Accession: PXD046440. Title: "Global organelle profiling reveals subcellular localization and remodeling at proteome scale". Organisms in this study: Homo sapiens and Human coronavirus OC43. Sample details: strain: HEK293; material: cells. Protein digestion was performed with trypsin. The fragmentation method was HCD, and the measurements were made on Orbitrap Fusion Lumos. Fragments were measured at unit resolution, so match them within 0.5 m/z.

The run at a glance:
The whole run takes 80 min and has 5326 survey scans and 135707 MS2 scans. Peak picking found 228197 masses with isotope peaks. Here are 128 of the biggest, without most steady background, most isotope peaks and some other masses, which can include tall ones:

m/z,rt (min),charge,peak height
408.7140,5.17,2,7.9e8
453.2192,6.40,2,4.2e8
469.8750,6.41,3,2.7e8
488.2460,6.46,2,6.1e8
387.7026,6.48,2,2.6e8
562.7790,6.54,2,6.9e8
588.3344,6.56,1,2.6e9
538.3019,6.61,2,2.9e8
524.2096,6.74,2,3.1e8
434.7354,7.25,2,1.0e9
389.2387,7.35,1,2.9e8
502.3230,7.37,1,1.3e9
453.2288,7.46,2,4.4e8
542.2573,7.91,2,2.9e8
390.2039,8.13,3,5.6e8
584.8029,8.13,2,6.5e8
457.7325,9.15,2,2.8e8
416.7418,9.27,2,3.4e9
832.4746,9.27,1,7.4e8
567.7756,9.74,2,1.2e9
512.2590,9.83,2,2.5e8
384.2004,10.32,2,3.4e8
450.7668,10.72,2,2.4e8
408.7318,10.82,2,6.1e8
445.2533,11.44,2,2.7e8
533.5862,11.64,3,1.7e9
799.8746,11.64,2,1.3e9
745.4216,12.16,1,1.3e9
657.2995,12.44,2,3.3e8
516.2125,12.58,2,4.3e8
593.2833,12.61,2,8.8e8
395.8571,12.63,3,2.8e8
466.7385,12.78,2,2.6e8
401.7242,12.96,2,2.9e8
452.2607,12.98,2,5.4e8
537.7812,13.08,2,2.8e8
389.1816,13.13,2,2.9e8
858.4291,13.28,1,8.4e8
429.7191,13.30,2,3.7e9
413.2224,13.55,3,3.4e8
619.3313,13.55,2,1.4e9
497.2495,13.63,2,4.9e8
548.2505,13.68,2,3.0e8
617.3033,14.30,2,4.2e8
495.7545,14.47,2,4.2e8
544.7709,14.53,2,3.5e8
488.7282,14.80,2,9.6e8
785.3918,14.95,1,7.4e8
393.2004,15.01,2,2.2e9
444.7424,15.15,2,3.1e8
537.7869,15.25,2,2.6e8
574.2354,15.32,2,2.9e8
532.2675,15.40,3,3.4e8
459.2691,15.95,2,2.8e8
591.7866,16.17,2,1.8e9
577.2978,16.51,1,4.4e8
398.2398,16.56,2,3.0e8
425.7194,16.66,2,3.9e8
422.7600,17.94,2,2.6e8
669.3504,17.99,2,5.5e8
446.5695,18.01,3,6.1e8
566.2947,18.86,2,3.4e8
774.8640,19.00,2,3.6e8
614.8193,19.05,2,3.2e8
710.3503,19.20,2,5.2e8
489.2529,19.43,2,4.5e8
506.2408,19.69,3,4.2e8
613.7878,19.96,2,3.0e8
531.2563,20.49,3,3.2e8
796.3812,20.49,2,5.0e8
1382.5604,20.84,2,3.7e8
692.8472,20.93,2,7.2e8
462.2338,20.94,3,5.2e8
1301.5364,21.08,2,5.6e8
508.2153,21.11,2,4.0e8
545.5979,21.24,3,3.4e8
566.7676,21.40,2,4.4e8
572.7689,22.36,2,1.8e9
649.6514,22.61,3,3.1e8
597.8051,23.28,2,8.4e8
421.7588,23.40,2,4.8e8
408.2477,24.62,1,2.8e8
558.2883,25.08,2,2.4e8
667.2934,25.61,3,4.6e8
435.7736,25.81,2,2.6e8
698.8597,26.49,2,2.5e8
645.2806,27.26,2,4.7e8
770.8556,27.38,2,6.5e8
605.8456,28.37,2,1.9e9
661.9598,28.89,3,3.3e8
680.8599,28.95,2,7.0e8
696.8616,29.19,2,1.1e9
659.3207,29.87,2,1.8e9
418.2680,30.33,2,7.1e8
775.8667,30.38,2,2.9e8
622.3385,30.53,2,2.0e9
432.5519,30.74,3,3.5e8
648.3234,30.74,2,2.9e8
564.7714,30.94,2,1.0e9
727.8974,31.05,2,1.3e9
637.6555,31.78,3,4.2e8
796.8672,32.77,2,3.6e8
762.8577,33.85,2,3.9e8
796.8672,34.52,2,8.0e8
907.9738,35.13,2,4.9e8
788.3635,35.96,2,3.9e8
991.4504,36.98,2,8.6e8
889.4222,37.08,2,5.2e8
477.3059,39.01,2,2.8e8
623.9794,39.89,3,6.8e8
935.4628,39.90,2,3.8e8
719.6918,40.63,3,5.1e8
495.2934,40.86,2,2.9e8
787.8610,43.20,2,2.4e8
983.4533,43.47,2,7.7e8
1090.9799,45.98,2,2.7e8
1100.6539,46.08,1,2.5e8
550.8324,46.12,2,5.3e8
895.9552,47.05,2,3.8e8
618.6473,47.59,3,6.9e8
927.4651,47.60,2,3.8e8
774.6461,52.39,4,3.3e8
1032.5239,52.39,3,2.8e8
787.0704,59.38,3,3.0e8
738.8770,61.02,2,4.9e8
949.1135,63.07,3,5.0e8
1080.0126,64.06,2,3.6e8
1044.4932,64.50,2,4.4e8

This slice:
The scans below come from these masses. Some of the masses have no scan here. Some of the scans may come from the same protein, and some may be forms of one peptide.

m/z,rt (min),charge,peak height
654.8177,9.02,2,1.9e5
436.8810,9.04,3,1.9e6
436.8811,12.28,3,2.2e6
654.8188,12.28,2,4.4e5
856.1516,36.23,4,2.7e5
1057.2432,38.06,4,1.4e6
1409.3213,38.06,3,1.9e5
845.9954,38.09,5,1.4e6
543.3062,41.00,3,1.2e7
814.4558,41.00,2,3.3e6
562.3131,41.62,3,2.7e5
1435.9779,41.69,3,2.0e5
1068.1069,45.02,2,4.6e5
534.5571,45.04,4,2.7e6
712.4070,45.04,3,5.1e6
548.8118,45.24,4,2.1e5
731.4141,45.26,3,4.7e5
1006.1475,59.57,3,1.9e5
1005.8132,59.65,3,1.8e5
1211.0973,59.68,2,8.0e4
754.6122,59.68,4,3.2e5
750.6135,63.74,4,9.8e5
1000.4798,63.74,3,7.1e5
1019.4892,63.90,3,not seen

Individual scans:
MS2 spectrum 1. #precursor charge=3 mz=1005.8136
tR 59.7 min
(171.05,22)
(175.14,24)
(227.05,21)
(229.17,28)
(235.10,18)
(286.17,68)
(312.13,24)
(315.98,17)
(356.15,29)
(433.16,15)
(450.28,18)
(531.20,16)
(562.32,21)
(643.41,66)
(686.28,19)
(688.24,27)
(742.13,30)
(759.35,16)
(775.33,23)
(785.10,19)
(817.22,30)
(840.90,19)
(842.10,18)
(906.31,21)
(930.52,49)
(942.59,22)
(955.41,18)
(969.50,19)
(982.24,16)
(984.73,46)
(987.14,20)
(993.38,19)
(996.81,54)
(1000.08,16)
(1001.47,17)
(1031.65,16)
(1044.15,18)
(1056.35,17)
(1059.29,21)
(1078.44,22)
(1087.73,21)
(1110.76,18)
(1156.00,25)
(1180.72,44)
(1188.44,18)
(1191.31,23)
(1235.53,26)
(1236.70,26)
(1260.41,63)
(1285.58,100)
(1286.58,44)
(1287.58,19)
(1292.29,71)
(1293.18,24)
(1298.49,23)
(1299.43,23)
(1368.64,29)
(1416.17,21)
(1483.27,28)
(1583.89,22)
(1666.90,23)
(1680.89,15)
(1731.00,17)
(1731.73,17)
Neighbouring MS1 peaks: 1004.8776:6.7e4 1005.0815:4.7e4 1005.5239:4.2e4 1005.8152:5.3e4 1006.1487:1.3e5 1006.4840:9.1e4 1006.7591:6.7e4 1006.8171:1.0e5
Candidate: GLDFPAIQHVINYDM(+15.99)PEEIENYVHR
Estimated probability: 0.99
From: Probable ATP-dependent RNA helicase DDX41 (DDX41, Q9UJV9)
Matched peaks: 175.14 [y1], 312.13 [y2], 688.24 [y5], 817.22 [y6], 930.52 [y7], 1059.29 [y8], 1188.44 [y9], 1285.58 [y10], 643.41 [y10(2+)], 969.50 [y15(2+)], 1087.73 [y17(2+)], 1292.29 [y21(2+)], 987.14 [y24(3+)], 171.05 [b2], 286.17 [b3], 433.16 [b4], 1078.44 [b10], 1583.89 [b14], 686.28 [a7], 1000.08 [precursor-H2O(3+)], 1286.58 [y10+i]

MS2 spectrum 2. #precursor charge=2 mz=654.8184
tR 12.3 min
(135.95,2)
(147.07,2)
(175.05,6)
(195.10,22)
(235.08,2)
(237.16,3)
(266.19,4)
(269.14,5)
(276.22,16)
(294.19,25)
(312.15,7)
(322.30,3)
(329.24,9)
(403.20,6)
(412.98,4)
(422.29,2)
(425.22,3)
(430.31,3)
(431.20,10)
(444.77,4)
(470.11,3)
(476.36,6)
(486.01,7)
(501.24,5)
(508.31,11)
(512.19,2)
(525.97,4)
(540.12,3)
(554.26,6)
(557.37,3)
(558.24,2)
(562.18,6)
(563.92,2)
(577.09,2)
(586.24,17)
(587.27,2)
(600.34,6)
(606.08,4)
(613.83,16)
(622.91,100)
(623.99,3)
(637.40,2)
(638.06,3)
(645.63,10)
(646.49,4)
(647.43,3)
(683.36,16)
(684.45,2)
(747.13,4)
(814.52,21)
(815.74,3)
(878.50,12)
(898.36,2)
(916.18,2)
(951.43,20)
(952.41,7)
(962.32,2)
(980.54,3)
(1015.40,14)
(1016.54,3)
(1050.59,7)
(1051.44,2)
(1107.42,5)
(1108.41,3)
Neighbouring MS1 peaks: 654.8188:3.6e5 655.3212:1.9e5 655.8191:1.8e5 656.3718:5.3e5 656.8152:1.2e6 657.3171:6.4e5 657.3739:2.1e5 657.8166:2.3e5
Candidate: HGVHMM(+15.99)VATPGR
Estimated probability: 0.98
From: Probable ATP-dependent RNA helicase DDX41 (DDX41, Q9UJV9)
Matched peaks: 175.05 [y1], 329.24 [y3], 430.31 [y4], 501.24 [y5], 600.34 [y6], 878.50 [y8], 1015.40 [y9], 508.31 [y9(2+)], 586.24 [y11(2+)], 195.10 [b2], 294.19 [b3], 431.20 [b4], 562.18 [b5], 980.54 [b9], 312.15 [y3-NH3], 276.22 [b3-H2O], 266.19 [a3], 403.20 [a4], 645.63 [precursor-H2O(2+)], 1016.54 [y9+i]

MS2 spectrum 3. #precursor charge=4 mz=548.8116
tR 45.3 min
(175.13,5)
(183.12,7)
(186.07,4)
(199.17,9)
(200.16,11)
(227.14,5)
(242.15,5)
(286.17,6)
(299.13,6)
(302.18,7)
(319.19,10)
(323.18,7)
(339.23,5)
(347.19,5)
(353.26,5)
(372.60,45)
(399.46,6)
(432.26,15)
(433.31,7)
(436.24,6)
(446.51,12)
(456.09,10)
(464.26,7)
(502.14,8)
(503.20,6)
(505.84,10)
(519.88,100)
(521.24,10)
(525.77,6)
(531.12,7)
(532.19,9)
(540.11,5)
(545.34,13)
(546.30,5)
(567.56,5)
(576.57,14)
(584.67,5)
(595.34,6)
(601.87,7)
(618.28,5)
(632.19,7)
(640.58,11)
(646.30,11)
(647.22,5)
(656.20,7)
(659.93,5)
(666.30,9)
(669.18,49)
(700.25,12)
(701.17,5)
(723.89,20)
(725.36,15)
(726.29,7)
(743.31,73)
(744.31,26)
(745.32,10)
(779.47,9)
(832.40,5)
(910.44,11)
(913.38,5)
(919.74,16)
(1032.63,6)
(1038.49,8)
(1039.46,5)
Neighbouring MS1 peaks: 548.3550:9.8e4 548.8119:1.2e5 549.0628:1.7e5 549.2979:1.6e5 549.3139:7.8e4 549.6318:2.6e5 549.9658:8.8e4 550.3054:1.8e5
Candidate: not identified

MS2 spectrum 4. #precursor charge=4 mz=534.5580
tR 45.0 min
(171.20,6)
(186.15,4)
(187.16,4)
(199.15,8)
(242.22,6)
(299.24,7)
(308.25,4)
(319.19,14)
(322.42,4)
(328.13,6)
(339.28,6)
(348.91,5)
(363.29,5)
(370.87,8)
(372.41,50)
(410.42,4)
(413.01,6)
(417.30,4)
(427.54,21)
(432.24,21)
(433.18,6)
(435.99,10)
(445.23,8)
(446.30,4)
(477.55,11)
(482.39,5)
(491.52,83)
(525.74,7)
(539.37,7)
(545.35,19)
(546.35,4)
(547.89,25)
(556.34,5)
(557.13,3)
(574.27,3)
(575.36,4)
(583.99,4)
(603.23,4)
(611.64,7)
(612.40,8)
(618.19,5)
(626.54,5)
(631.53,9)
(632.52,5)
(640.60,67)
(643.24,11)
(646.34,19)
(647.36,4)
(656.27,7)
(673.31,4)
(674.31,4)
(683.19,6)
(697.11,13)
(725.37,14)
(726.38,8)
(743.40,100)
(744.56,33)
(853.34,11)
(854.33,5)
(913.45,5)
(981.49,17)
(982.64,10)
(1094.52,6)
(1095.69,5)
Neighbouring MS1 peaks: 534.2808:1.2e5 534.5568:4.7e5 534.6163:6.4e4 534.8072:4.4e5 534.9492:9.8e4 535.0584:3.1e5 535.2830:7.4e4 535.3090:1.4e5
Candidate: GIHHPTPIQIQGIPTILSGR
Estimated probability: 0.99
From: Probable ATP-dependent RNA helicase DDX41 (DDX41, Q9UJV9)
Matched peaks: 319.19 [y3], 432.24 [y4], 545.35 [y5], 646.34 [y6], 743.40 [y7], 372.41 [y7(2+)], 913.45 [y9], 171.20 [b2], 308.25 [b3], 445.23 [b4], 643.24 [b6], 853.34 [b8], 981.49 [b9], 491.52 [b9(2+)], 1094.52 [b10], 547.89 [b10(2+)], 640.60 [b12(2+)], 697.11 [b13(2+)], 725.37 [y7-H2O], 631.53 [b12-H2O(2+)], 427.54 [b12(3+) or b8(2+)], 433.18 [y4+i], 546.35 [y5+i], 647.36 [y6+i], 744.56 [y7+i], 854.33 [b8+i], 982.64 [b9+i], 1095.69 [b10+i]

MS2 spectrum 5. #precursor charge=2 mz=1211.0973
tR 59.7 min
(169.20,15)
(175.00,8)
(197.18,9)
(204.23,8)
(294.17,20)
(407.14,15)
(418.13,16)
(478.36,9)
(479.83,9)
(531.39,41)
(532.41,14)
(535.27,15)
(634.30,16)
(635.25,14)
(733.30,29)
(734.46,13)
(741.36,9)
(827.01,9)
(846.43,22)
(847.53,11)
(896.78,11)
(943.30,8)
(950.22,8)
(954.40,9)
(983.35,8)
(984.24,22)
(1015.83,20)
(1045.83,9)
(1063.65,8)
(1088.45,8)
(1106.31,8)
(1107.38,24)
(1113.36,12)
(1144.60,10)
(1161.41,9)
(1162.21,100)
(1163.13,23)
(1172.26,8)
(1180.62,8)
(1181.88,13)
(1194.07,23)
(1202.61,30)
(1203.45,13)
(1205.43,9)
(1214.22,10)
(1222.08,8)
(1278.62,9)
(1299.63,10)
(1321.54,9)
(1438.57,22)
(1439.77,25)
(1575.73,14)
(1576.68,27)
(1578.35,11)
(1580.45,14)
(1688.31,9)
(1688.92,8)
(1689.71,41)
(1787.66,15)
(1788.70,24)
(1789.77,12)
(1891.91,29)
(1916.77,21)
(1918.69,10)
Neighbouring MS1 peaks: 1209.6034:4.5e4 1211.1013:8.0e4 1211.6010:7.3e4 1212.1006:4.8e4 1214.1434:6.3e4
Candidate: VPPVLQVLHC(+57.02)GDESMLDIGGER
Estimated probability: 0.99
From: Probable ATP-dependent RNA helicase DDX41 (DDX41, Q9UJV9)
Matched peaks: 175.00 [y1], 418.13 [y4], 531.39 [y5], 1106.31 [y10], 1278.62 [y12], 1438.57 [y13], 1575.73 [y14], 1688.92 [y15], 1787.66 [y16], 1113.36 [y20(2+)], 1161.41 [y21(2+)], 197.18 [b2], 294.17 [b3], 634.30 [b6], 733.30 [b7], 846.43 [b8], 983.35 [b9], 741.36 [y7-H2O], 1088.45 [y10-H2O], 169.20 [a2], 478.36 [a5], 532.41 [y5+i], 734.46 [b7+i], 847.53 [b8+i]

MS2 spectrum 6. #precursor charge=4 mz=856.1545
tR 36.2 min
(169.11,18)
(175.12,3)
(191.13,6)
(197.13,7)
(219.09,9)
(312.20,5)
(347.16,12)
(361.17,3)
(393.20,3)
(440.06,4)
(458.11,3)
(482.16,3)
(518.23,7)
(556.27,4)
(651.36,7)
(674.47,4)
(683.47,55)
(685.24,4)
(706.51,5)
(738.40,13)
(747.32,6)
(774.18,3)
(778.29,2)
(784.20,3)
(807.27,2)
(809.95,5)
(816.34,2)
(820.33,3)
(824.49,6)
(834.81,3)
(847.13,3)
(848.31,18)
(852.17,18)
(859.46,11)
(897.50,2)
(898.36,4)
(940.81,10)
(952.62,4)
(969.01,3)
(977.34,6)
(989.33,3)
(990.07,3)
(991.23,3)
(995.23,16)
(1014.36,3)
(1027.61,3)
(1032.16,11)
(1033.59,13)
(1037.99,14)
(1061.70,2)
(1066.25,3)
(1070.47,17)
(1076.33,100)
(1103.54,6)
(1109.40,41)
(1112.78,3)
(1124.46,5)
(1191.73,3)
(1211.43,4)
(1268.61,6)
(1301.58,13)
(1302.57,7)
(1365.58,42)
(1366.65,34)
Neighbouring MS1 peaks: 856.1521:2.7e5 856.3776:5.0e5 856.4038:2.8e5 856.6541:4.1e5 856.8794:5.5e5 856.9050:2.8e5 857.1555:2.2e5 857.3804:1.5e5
Candidate: no peptide assigned

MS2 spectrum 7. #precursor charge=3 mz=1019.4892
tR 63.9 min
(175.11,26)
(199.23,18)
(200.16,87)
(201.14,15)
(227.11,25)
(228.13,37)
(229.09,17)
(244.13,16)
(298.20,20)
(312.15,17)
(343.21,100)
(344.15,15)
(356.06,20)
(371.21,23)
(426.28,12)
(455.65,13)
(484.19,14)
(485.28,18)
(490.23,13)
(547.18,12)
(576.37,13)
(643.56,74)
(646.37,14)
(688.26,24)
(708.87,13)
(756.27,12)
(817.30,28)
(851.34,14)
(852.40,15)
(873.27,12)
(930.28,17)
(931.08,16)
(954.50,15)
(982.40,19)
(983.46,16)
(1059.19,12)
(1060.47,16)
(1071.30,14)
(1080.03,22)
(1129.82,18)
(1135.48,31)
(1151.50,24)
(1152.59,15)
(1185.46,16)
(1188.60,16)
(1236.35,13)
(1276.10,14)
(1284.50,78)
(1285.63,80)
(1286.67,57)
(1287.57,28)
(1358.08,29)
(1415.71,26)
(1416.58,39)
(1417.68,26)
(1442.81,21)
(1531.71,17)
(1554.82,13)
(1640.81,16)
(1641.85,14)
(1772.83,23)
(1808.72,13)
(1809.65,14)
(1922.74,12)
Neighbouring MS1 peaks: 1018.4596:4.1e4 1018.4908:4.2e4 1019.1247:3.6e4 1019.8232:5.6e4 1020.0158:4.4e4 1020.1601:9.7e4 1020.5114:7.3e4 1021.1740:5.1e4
Compared with scan 1, this peptide measures about 41.03 Da heavier. The peaks in common include that scan's y1, y2, y5, y6, y7, y9, y10 and y10(2+).
Candidate: (+57.02)-GLDFPAIQHVINYDMPEEIENYVHR
Estimated probability: 0.65
Other contenders: other - 0.35
From: Probable ATP-dependent RNA helicase DDX41 (DDX41, Q9UJV9), if the peptide is right
Matched peaks: 175.11 [y1], 312.15 [y2], 688.26 [y5], 817.30 [y6], 930.28 [y7], 1188.60 [y9], 1285.63 [y10], 643.56 [y10(2+)], 1416.58 [y11], 708.87 [y11(2+)], 1531.71 [y12], 1808.72 [y14], 1284.50 [y21(2+)], 1358.08 [y22(2+)], 228.13 [b2], 343.21 [b3], 490.23 [b4], 1135.48 [b10], 1640.81 [b14], 1185.46 [b20(2+)], 200.16 [a2], 1286.67 [y10+i], 1417.68 [y11+i], 1641.85 [b14+i], 1809.65 [y14+i]

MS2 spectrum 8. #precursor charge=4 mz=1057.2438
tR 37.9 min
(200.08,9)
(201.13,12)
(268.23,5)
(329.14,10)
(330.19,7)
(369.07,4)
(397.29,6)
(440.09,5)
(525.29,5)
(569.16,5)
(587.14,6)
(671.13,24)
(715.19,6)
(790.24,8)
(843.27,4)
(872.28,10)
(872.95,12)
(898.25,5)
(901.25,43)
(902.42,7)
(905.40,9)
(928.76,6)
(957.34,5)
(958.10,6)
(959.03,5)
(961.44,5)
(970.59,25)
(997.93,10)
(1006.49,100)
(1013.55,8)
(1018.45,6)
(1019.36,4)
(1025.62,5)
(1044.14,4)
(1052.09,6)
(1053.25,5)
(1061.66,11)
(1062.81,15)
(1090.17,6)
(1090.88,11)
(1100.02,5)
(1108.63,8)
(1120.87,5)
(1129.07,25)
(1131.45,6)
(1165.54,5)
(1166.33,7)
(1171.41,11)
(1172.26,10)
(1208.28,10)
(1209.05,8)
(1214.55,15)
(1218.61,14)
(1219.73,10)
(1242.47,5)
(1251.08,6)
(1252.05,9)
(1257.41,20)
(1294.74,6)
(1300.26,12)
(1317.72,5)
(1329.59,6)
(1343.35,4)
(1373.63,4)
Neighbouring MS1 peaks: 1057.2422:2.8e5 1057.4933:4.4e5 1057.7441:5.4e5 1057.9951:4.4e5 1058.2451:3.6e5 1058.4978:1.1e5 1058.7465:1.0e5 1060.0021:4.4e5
Candidate: GAAEEEQQDSGSEPRGDEDDIPLGPQSNVSLLDQHQHLK
Estimated probability: 0.99
From: Probable ATP-dependent RNA helicase DDX41 (DDX41, Q9UJV9)
Matched peaks: 397.29 [y3], 525.29 [y4], 790.24 [y6], 905.40 [y7], 1018.45 [y8], 1131.45 [y9], 1218.61 [y10], 1317.72 [y11], 901.25 [y16(2+)], 1006.49 [y18(2+)], 1062.81 [y19(2+)], 200.08 [b3], 329.14 [b4], 587.14 [b6], 715.19 [b7], 843.27 [b8], 872.28 [b17(2+)], 1052.09 [b20(2+)], 1108.63 [b21(2+)], 440.09 [b5-H2O], 569.16 [b6-H2O], 1171.41 [b12-H2O or y32(3+)], 1019.36 [y8+i], 1219.73 [y10+i]

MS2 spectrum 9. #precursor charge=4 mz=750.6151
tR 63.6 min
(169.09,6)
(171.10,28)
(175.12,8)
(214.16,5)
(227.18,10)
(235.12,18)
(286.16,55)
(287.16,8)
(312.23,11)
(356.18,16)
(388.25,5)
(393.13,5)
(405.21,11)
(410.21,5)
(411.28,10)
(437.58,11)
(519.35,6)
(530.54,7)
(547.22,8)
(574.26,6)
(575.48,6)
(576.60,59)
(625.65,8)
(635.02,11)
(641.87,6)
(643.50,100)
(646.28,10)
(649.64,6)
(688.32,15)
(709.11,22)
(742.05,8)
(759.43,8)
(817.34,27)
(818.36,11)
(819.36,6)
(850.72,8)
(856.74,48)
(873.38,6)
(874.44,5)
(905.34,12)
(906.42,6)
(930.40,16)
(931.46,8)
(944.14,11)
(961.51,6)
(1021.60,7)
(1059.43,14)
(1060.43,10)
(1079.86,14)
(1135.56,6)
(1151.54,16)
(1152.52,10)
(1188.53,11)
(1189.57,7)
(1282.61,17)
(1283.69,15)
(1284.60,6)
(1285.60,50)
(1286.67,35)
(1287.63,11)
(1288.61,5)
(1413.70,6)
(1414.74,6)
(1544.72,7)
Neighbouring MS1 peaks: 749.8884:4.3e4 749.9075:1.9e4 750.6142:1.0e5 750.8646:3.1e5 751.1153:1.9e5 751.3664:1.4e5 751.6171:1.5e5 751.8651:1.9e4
Against scan 1, this peptide measures about 15.99 Da lighter. Shared peaks include scan 1's y2, y5, y6, y7, y8, y9, y10 and y10(2+). Moved by the same mass, divided by the ion's charge: scan 1's y17(2+) to 1079.86.
Candidate: GLDFPAIQHVINYDMPEEIENYVHR
Estimated probability: 0.99
From: Probable ATP-dependent RNA helicase DDX41 (DDX41, Q9UJV9)
Matched peaks: 175.12 [y1], 312.23 [y2], 411.28 [y3], 574.26 [y4], 688.32 [y5], 817.34 [y6], 930.40 [y7], 1059.43 [y8], 1188.53 [y9], 1285.60 [y10], 643.50 [y10(2+)], 709.11 [y11(2+)], 905.34 [y14(2+)], 1079.86 [y17(2+)], 856.74 [y21(3+)], 944.14 [y23(3+)], 171.10 [b2], 286.16 [b3], 393.13 [y3-H2O], 405.21 [a4], 818.36 [y6+i], 931.46 [y7+i], 1060.43 [y8+i], 1189.57 [y9+i], 1286.67 [y10+i]

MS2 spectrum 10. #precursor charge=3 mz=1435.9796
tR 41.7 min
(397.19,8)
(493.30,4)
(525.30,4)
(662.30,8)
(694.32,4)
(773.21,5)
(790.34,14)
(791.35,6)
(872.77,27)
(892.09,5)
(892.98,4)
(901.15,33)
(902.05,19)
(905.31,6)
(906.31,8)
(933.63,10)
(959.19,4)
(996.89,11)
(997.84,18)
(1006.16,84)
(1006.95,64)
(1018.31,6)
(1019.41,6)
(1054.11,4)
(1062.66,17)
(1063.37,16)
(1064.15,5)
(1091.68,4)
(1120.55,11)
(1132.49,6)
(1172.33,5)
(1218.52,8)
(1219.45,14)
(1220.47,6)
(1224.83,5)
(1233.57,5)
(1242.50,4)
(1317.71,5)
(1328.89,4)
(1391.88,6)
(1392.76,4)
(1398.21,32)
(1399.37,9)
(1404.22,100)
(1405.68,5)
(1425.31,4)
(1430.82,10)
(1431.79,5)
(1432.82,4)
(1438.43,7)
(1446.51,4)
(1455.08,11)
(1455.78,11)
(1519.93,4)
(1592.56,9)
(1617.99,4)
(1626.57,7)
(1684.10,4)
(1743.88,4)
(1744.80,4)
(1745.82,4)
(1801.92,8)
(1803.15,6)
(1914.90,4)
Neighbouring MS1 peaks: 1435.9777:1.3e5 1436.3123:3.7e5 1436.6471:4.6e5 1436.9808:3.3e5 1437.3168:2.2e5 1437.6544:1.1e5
Candidate: GAAEEEQQDS(+79.97)GSEPRGDEDDIPLGPQSNVSLLDQHQHLK
Estimated probability: 0.40
Other contenders: GAAEEEQQDSGS(+79.97)EPRGDEDDIPLGPQSNVSLLDQHQHLK - 0.35; other - 0.25
The doubt is over which residue is modified.
From: Probable ATP-dependent RNA helicase DDX41 (DDX41, Q9UJV9), if the peptide is right
Matched peaks for the first candidate: 397.19 [y3], 525.30 [y4], 662.30 [y5], 790.34 [y6], 905.31 [y7], 1218.52 [y10], 1317.71 [y11], 1743.88 [y15], 872.77 [y15(2+)], 901.15 [y16(2+)], 1006.16 [y18(2+)], 1062.66 [y19(2+)], 1120.55 [y20(2+)], 1455.08 [y26(2+)], 1398.21 [b13], 1446.51 [b28-H3PO4(2+)], 791.35 [y6+i], 1399.37 [b13+i], 1744.80 [y15+i]

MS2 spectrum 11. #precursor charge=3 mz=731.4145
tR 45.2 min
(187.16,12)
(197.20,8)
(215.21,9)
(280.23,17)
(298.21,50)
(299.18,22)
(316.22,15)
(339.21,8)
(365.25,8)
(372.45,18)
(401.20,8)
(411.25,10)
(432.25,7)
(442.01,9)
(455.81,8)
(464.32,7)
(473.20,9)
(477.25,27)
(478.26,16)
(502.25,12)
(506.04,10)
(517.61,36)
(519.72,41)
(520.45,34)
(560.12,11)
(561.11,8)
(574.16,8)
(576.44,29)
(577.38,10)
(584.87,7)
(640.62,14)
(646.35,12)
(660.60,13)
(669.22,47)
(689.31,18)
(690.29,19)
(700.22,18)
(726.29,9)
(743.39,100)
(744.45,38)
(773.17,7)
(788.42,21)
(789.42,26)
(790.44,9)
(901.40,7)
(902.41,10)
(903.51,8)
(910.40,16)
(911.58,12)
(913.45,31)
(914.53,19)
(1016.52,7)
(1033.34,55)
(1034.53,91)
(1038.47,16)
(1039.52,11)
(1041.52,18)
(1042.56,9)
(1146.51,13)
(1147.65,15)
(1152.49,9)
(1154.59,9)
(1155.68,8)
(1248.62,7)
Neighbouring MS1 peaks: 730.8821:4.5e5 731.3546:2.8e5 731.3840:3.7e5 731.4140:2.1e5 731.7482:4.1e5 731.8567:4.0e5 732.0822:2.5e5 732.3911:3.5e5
Candidate: (+57.02)-GIHHPTPIQIQGIPTILSGR
Estimated probability: 0.35
Other contenders: GIH(+57.02)HPTPIQIQGIPTILSGR - 0.30; other - 0.35
The doubt is over which residue is modified.
From: Probable ATP-dependent RNA helicase DDX41 (DDX41, Q9UJV9), if the peptide is right
Matched peaks for the first candidate: 432.25 [y4], 646.35 [y6], 743.39 [y7], 372.45 [y7(2+)], 913.45 [y9], 1041.52 [y10], 1154.59 [y11], 365.25 [b3], 502.25 [b4], 700.22 [b6], 910.40 [b8], 455.81 [b8(2+)], 1038.47 [b9], 519.72 [b9(2+)], 576.44 [b10(2+)], 640.62 [b11(2+)], 669.22 [b12(2+)], 689.31 [y13-H2O(2+)], 788.42 [y15-H2O(2+)], 744.45 [y7+i], 911.58 [b8+i], 1042.56 [y10+i], 1155.68 [y11+i]

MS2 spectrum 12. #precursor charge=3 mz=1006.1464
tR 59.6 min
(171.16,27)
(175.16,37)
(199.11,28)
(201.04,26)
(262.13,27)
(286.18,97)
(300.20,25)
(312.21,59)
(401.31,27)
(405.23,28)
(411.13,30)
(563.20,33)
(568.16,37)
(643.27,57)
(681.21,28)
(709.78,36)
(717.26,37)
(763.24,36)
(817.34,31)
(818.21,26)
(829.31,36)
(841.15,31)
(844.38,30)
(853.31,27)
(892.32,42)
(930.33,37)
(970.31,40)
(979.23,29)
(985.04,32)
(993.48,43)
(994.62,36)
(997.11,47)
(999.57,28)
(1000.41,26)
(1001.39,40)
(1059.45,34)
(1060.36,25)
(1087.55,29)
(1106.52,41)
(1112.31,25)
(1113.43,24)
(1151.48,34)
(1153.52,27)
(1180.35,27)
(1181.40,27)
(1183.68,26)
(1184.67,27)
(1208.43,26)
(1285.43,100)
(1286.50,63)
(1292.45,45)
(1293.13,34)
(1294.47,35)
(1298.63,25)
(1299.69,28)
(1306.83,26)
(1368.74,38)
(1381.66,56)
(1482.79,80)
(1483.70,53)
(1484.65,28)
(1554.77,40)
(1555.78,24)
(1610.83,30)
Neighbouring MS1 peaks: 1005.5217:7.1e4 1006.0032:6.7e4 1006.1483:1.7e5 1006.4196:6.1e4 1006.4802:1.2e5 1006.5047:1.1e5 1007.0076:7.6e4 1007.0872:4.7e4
Candidate: GLDFPAIQHVINYDM(+15.99)PEEIENYVHR at M+1
Estimated probability: 0.80
Other contenders: GLDFPAIQHVIN(+0.98)YDM(+15.99)PEEIENYVHR - 0.10; other - 0.10
From: Probable ATP-dependent RNA helicase DDX41 (DDX41, Q9UJV9)
Matched peaks for the first candidate: 175.16 [y1], 312.21 [y2], 411.13 [y3], 817.34 [y6], 930.33 [y7], 1059.45 [y8], 1087.55 [y17(2+)], 1151.48 [y18(2+)], 1208.43 [y19(2+)], 1292.45 [y21(2+)], 171.16 [b2], 286.18 [b3], 979.23 [b17(2+)], 405.23 [a4], 1060.36 [y8+i]

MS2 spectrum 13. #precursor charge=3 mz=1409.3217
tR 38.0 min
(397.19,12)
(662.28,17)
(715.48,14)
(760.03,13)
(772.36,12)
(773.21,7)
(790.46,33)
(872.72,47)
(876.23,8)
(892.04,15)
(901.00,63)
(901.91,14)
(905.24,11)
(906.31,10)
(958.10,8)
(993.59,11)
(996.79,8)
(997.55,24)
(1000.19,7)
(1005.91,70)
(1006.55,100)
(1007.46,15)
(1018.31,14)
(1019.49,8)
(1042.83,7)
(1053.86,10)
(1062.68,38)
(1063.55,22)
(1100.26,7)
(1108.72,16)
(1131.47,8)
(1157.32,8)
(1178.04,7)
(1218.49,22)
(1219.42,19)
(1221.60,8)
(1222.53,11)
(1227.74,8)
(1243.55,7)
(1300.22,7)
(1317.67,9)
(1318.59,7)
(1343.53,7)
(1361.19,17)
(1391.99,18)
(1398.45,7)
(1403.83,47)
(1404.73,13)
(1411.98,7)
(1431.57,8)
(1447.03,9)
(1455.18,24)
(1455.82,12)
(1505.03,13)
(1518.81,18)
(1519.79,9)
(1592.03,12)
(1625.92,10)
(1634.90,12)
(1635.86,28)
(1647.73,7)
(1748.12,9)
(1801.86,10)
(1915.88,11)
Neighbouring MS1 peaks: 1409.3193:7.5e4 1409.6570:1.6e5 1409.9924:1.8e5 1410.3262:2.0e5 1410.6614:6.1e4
The same neutral mass as scan 8, at another charge and at about the same time. The peaks in common include scan 8's y6, y7, y8, y9, y10, y11, y16(2+) and y19(2+).
Candidate: GAAEEEQQDSGSEPRGDEDDIPLGPQSNVSLLDQHQHLK
Estimated probability: 0.99
From: Probable ATP-dependent RNA helicase DDX41 (DDX41, Q9UJV9)
Matched peaks: 397.19 [y3], 662.28 [y5], 790.46 [y6], 905.24 [y7], 1018.31 [y8], 1131.47 [y9], 1218.49 [y10], 1317.67 [y11], 1431.57 [y12], 1518.81 [y13], 760.03 [y13(2+)], 901.00 [y16(2+)], 1005.91 [y18(2+)], 1062.68 [y19(2+)], 1178.04 [y21(2+)], 1634.90 [y30(2+)], 715.48 [b7], 1108.72 [b21(2+)], 1157.32 [b22(2+)], 1505.03 [b29(2+)], 772.36 [y6-H2O], 1625.92 [y30-H2O(2+)], 1042.83 [b20-H2O(2+)], 872.72 [y15(2+) or b17(2+)], 1455.18 [b28(2+) or y26(2+)], 773.21 [y6-H2O+i], 1019.49 [y8+i], 1219.42 [y10+i], 1519.79 [y13+i]

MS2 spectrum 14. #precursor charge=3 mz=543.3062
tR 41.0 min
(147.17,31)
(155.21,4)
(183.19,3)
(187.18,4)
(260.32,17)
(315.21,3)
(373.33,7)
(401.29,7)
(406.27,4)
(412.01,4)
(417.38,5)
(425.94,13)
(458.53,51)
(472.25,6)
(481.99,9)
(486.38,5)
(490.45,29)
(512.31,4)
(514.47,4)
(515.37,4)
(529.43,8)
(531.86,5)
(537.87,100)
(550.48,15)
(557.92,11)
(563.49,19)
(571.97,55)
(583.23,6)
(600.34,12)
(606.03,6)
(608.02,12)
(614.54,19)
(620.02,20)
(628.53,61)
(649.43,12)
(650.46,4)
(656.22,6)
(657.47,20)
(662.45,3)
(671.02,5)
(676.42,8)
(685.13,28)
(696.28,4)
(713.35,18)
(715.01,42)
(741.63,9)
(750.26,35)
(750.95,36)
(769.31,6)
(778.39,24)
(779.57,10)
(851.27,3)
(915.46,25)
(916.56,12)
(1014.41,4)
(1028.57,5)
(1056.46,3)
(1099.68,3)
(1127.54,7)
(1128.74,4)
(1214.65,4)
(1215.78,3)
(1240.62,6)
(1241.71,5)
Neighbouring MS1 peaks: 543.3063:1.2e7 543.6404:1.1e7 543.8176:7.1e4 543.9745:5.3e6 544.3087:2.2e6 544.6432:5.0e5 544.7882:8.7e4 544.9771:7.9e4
Candidate: KADVDAIHEYLLLK
Estimated probability: 0.99
From: Probable ATP-dependent RNA helicase DDX41 (DDX41, Q9UJV9)
Matched peaks: 147.17 [y1], 260.32 [y2], 373.33 [y3], 187.18 [y3(2+)], 486.38 [y4], 649.43 [y5], 778.39 [y6], 915.46 [y7], 458.53 [y7(2+)], 1028.57 [y8], 1099.68 [y9], 550.48 [y9(2+)], 1214.65 [y10], 608.02 [y10(2+)], 657.47 [y11(2+)], 715.01 [y12(2+)], 750.26 [y13(2+)], 315.21 [b3], 529.43 [b5], 600.34 [b6], 713.35 [b7], 425.94 [b8(2+)], 490.45 [b9(2+)], 571.97 [b10(2+)], 628.53 [b11(2+)], 685.13 [b12(2+)], 183.19 [b2-NH3], 512.31 [b5-NH3], 583.23 [b6-NH3], 741.63 [b13(2+) or y13-H2O(2+)], 650.46 [y5+i], 779.57 [y6+i], 916.56 [y7+i], 1215.78 [y10+i]

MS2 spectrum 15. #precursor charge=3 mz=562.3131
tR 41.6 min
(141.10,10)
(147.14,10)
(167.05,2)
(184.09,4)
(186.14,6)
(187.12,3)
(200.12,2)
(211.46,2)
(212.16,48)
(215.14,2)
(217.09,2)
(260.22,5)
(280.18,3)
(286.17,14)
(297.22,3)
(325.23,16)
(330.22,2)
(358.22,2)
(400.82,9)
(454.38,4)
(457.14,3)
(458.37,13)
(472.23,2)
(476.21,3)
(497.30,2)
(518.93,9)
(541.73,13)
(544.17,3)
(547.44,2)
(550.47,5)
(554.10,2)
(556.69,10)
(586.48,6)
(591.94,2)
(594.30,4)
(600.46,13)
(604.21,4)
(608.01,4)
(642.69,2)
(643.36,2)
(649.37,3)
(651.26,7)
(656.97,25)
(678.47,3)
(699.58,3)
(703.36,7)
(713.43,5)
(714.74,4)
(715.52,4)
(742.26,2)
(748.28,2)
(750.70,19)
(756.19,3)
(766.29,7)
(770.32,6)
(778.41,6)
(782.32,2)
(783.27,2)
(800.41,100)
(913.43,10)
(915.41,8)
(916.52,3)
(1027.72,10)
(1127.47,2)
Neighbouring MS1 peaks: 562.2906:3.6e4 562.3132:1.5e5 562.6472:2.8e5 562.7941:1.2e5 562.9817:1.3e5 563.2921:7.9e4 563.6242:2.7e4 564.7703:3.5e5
Compared with scan 14, the neutral mass is about 57.02 Da heavier. The peaks in common include scan 14's y5, y6, y7, y7(2+), y9(2+), y10(2+), y12(2+) and y13(2+). Moved by the same mass, divided by the ion's charge: that scan's b7 to 770.32, b9(2+) to 518.93, b10(2+) to 600.46, b11(2+) to 656.97, b12(2+) to 713.43.
Candidate: (+57.02)-KADVDAIHEYLLLK
Estimated probability: 0.55
Other contenders: K(+57.02)ADVDAIHEYLLLK - 0.30; other - 0.15
The doubt is over which residue is modified.
From: Probable ATP-dependent RNA helicase DDX41 (DDX41, Q9UJV9)
Matched peaks for the first candidate: 147.14 [y1], 260.22 [y2], 649.37 [y5], 325.23 [y5(2+)], 778.41 [y6], 915.41 [y7], 458.37 [y7(2+)], 550.47 [y9(2+)], 608.01 [y10(2+)], 714.74 [y12(2+)], 750.70 [y13(2+)], 186.14 [b1], 770.32 [b7], 518.93 [b9(2+)], 600.46 [b10(2+)], 400.82 [b10(3+)], 656.97 [b11(2+)], 713.43 [b12(2+)], 541.73 [y9-NH3(2+) or y9-H2O(2+)], 556.69 [precursor-H2O(3+)], 916.52 [y7+i]

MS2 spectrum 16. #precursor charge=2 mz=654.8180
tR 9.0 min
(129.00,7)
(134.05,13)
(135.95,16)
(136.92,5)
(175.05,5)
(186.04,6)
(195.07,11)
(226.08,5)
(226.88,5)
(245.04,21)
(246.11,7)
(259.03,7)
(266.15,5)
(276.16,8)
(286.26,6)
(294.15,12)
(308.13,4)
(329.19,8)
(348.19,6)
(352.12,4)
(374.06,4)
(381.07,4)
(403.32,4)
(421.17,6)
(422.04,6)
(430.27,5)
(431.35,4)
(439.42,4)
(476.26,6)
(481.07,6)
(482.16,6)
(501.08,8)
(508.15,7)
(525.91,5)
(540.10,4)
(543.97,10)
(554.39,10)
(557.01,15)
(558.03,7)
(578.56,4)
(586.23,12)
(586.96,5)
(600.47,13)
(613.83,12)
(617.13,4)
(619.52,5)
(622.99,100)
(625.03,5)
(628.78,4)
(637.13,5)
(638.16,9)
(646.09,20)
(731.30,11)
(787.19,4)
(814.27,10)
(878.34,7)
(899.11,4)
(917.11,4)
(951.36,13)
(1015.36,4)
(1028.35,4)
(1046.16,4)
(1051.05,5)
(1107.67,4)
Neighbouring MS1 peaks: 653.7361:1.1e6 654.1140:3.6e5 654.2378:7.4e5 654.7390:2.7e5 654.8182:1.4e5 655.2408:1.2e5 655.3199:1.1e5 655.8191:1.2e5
The same precursor as scan 2, but 3 min earlier. A modification may sit on another residue here, which would move the fragments between the two sites. Recurring here: that scan's y1, y3, y4, y5, y6, y8, y9 and y11(2+).
Candidate: HGVHM(+15.99)MVATPGR
Estimated probability: 0.90
Other contenders: HGVHMM(+15.99)VATPGR - 0.10
The doubt is over which residue is modified.
From: Probable ATP-dependent RNA helicase DDX41 (DDX41, Q9UJV9)
Matched peaks for the first candidate: 175.05 [y1], 329.19 [y3], 430.27 [y4], 501.08 [y5], 600.47 [y6], 731.30 [y7], 878.34 [y8], 1015.36 [y9], 586.23 [y11(2+)], 195.07 [b2], 294.15 [b3], 276.16 [b3-H2O], 266.15 [a3], 403.32 [a4], 646.09 [precursor-H2O(2+)]

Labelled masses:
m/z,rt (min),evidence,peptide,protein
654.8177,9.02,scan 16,HGVHM(+15.99)MVATPGR (site uncertain),DDX41
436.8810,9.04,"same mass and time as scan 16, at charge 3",HGVHM(+15.99)MVATPGR (site uncertain),DDX41
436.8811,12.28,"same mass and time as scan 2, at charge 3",HGVHMM(+15.99)VATPGR,DDX41
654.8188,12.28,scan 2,HGVHMM(+15.99)VATPGR,DDX41
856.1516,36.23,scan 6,unlabelled,-
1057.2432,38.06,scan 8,GAAEEEQQDSGSEPRGDEDDIPLGPQSNVSLLDQHQHLK,DDX41
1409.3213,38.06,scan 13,GAAEEEQQDSGSEPRGDEDDIPLGPQSNVSLLDQHQHLK,DDX41
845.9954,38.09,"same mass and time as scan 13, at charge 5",GAAEEEQQDSGSEPRGDEDDIPLGPQSNVSLLDQHQHLK,DDX41
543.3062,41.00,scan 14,KADVDAIHEYLLLK,DDX41
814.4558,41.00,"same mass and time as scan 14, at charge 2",KADVDAIHEYLLLK,DDX41
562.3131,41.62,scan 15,(+57.02)-KADVDAIHEYLLLK (site uncertain),DDX41
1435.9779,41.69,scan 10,GAAEEEQQDS(+79.97)GSEPRGDEDDIPLGPQSNVSLLDQHQHLK (only a guess),"DDX41, if the peptide is right"
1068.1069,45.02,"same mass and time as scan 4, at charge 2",GIHHPTPIQIQGIPTILSGR,DDX41
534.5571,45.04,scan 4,GIHHPTPIQIQGIPTILSGR,DDX41
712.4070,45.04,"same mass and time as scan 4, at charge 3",GIHHPTPIQIQGIPTILSGR,DDX41
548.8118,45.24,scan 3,unlabelled,-
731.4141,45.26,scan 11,(+57.02)-GIHHPTPIQIQGIPTILSGR (only a guess),"DDX41, if the peptide is right"
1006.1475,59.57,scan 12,GLDFPAIQHVINYDM(+15.99)PEEIENYVHR at M+1 (modification uncertain),DDX41
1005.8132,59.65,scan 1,GLDFPAIQHVINYDM(+15.99)PEEIENYVHR,DDX41
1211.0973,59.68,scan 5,VPPVLQVLHC(+57.02)GDESMLDIGGER,DDX41
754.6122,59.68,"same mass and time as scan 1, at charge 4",GLDFPAIQHVINYDM(+15.99)PEEIENYVHR,DDX41
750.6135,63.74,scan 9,GLDFPAIQHVINYDMPEEIENYVHR,DDX41
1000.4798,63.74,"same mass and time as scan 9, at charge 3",GLDFPAIQHVINYDMPEEIENYVHR,DDX41
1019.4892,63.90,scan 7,(+57.02)-GLDFPAIQHVINYDMPEEIENYVHR (uncertain),"DDX41, if the peptide is right"

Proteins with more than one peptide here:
- Scans 1, 2, 4, 5, 8, 9, 12, 13, 14, 15 and 16: 6 peptides of Probable ATP-dependent RNA helicase DDX41 (DDX41, Q9UJV9). These scans cover residues 57-95, 200-219, 312-323, 442-455, 495-519 and 559-580 of its 622 residues. Scans 7, 10 and 11 may belong here too.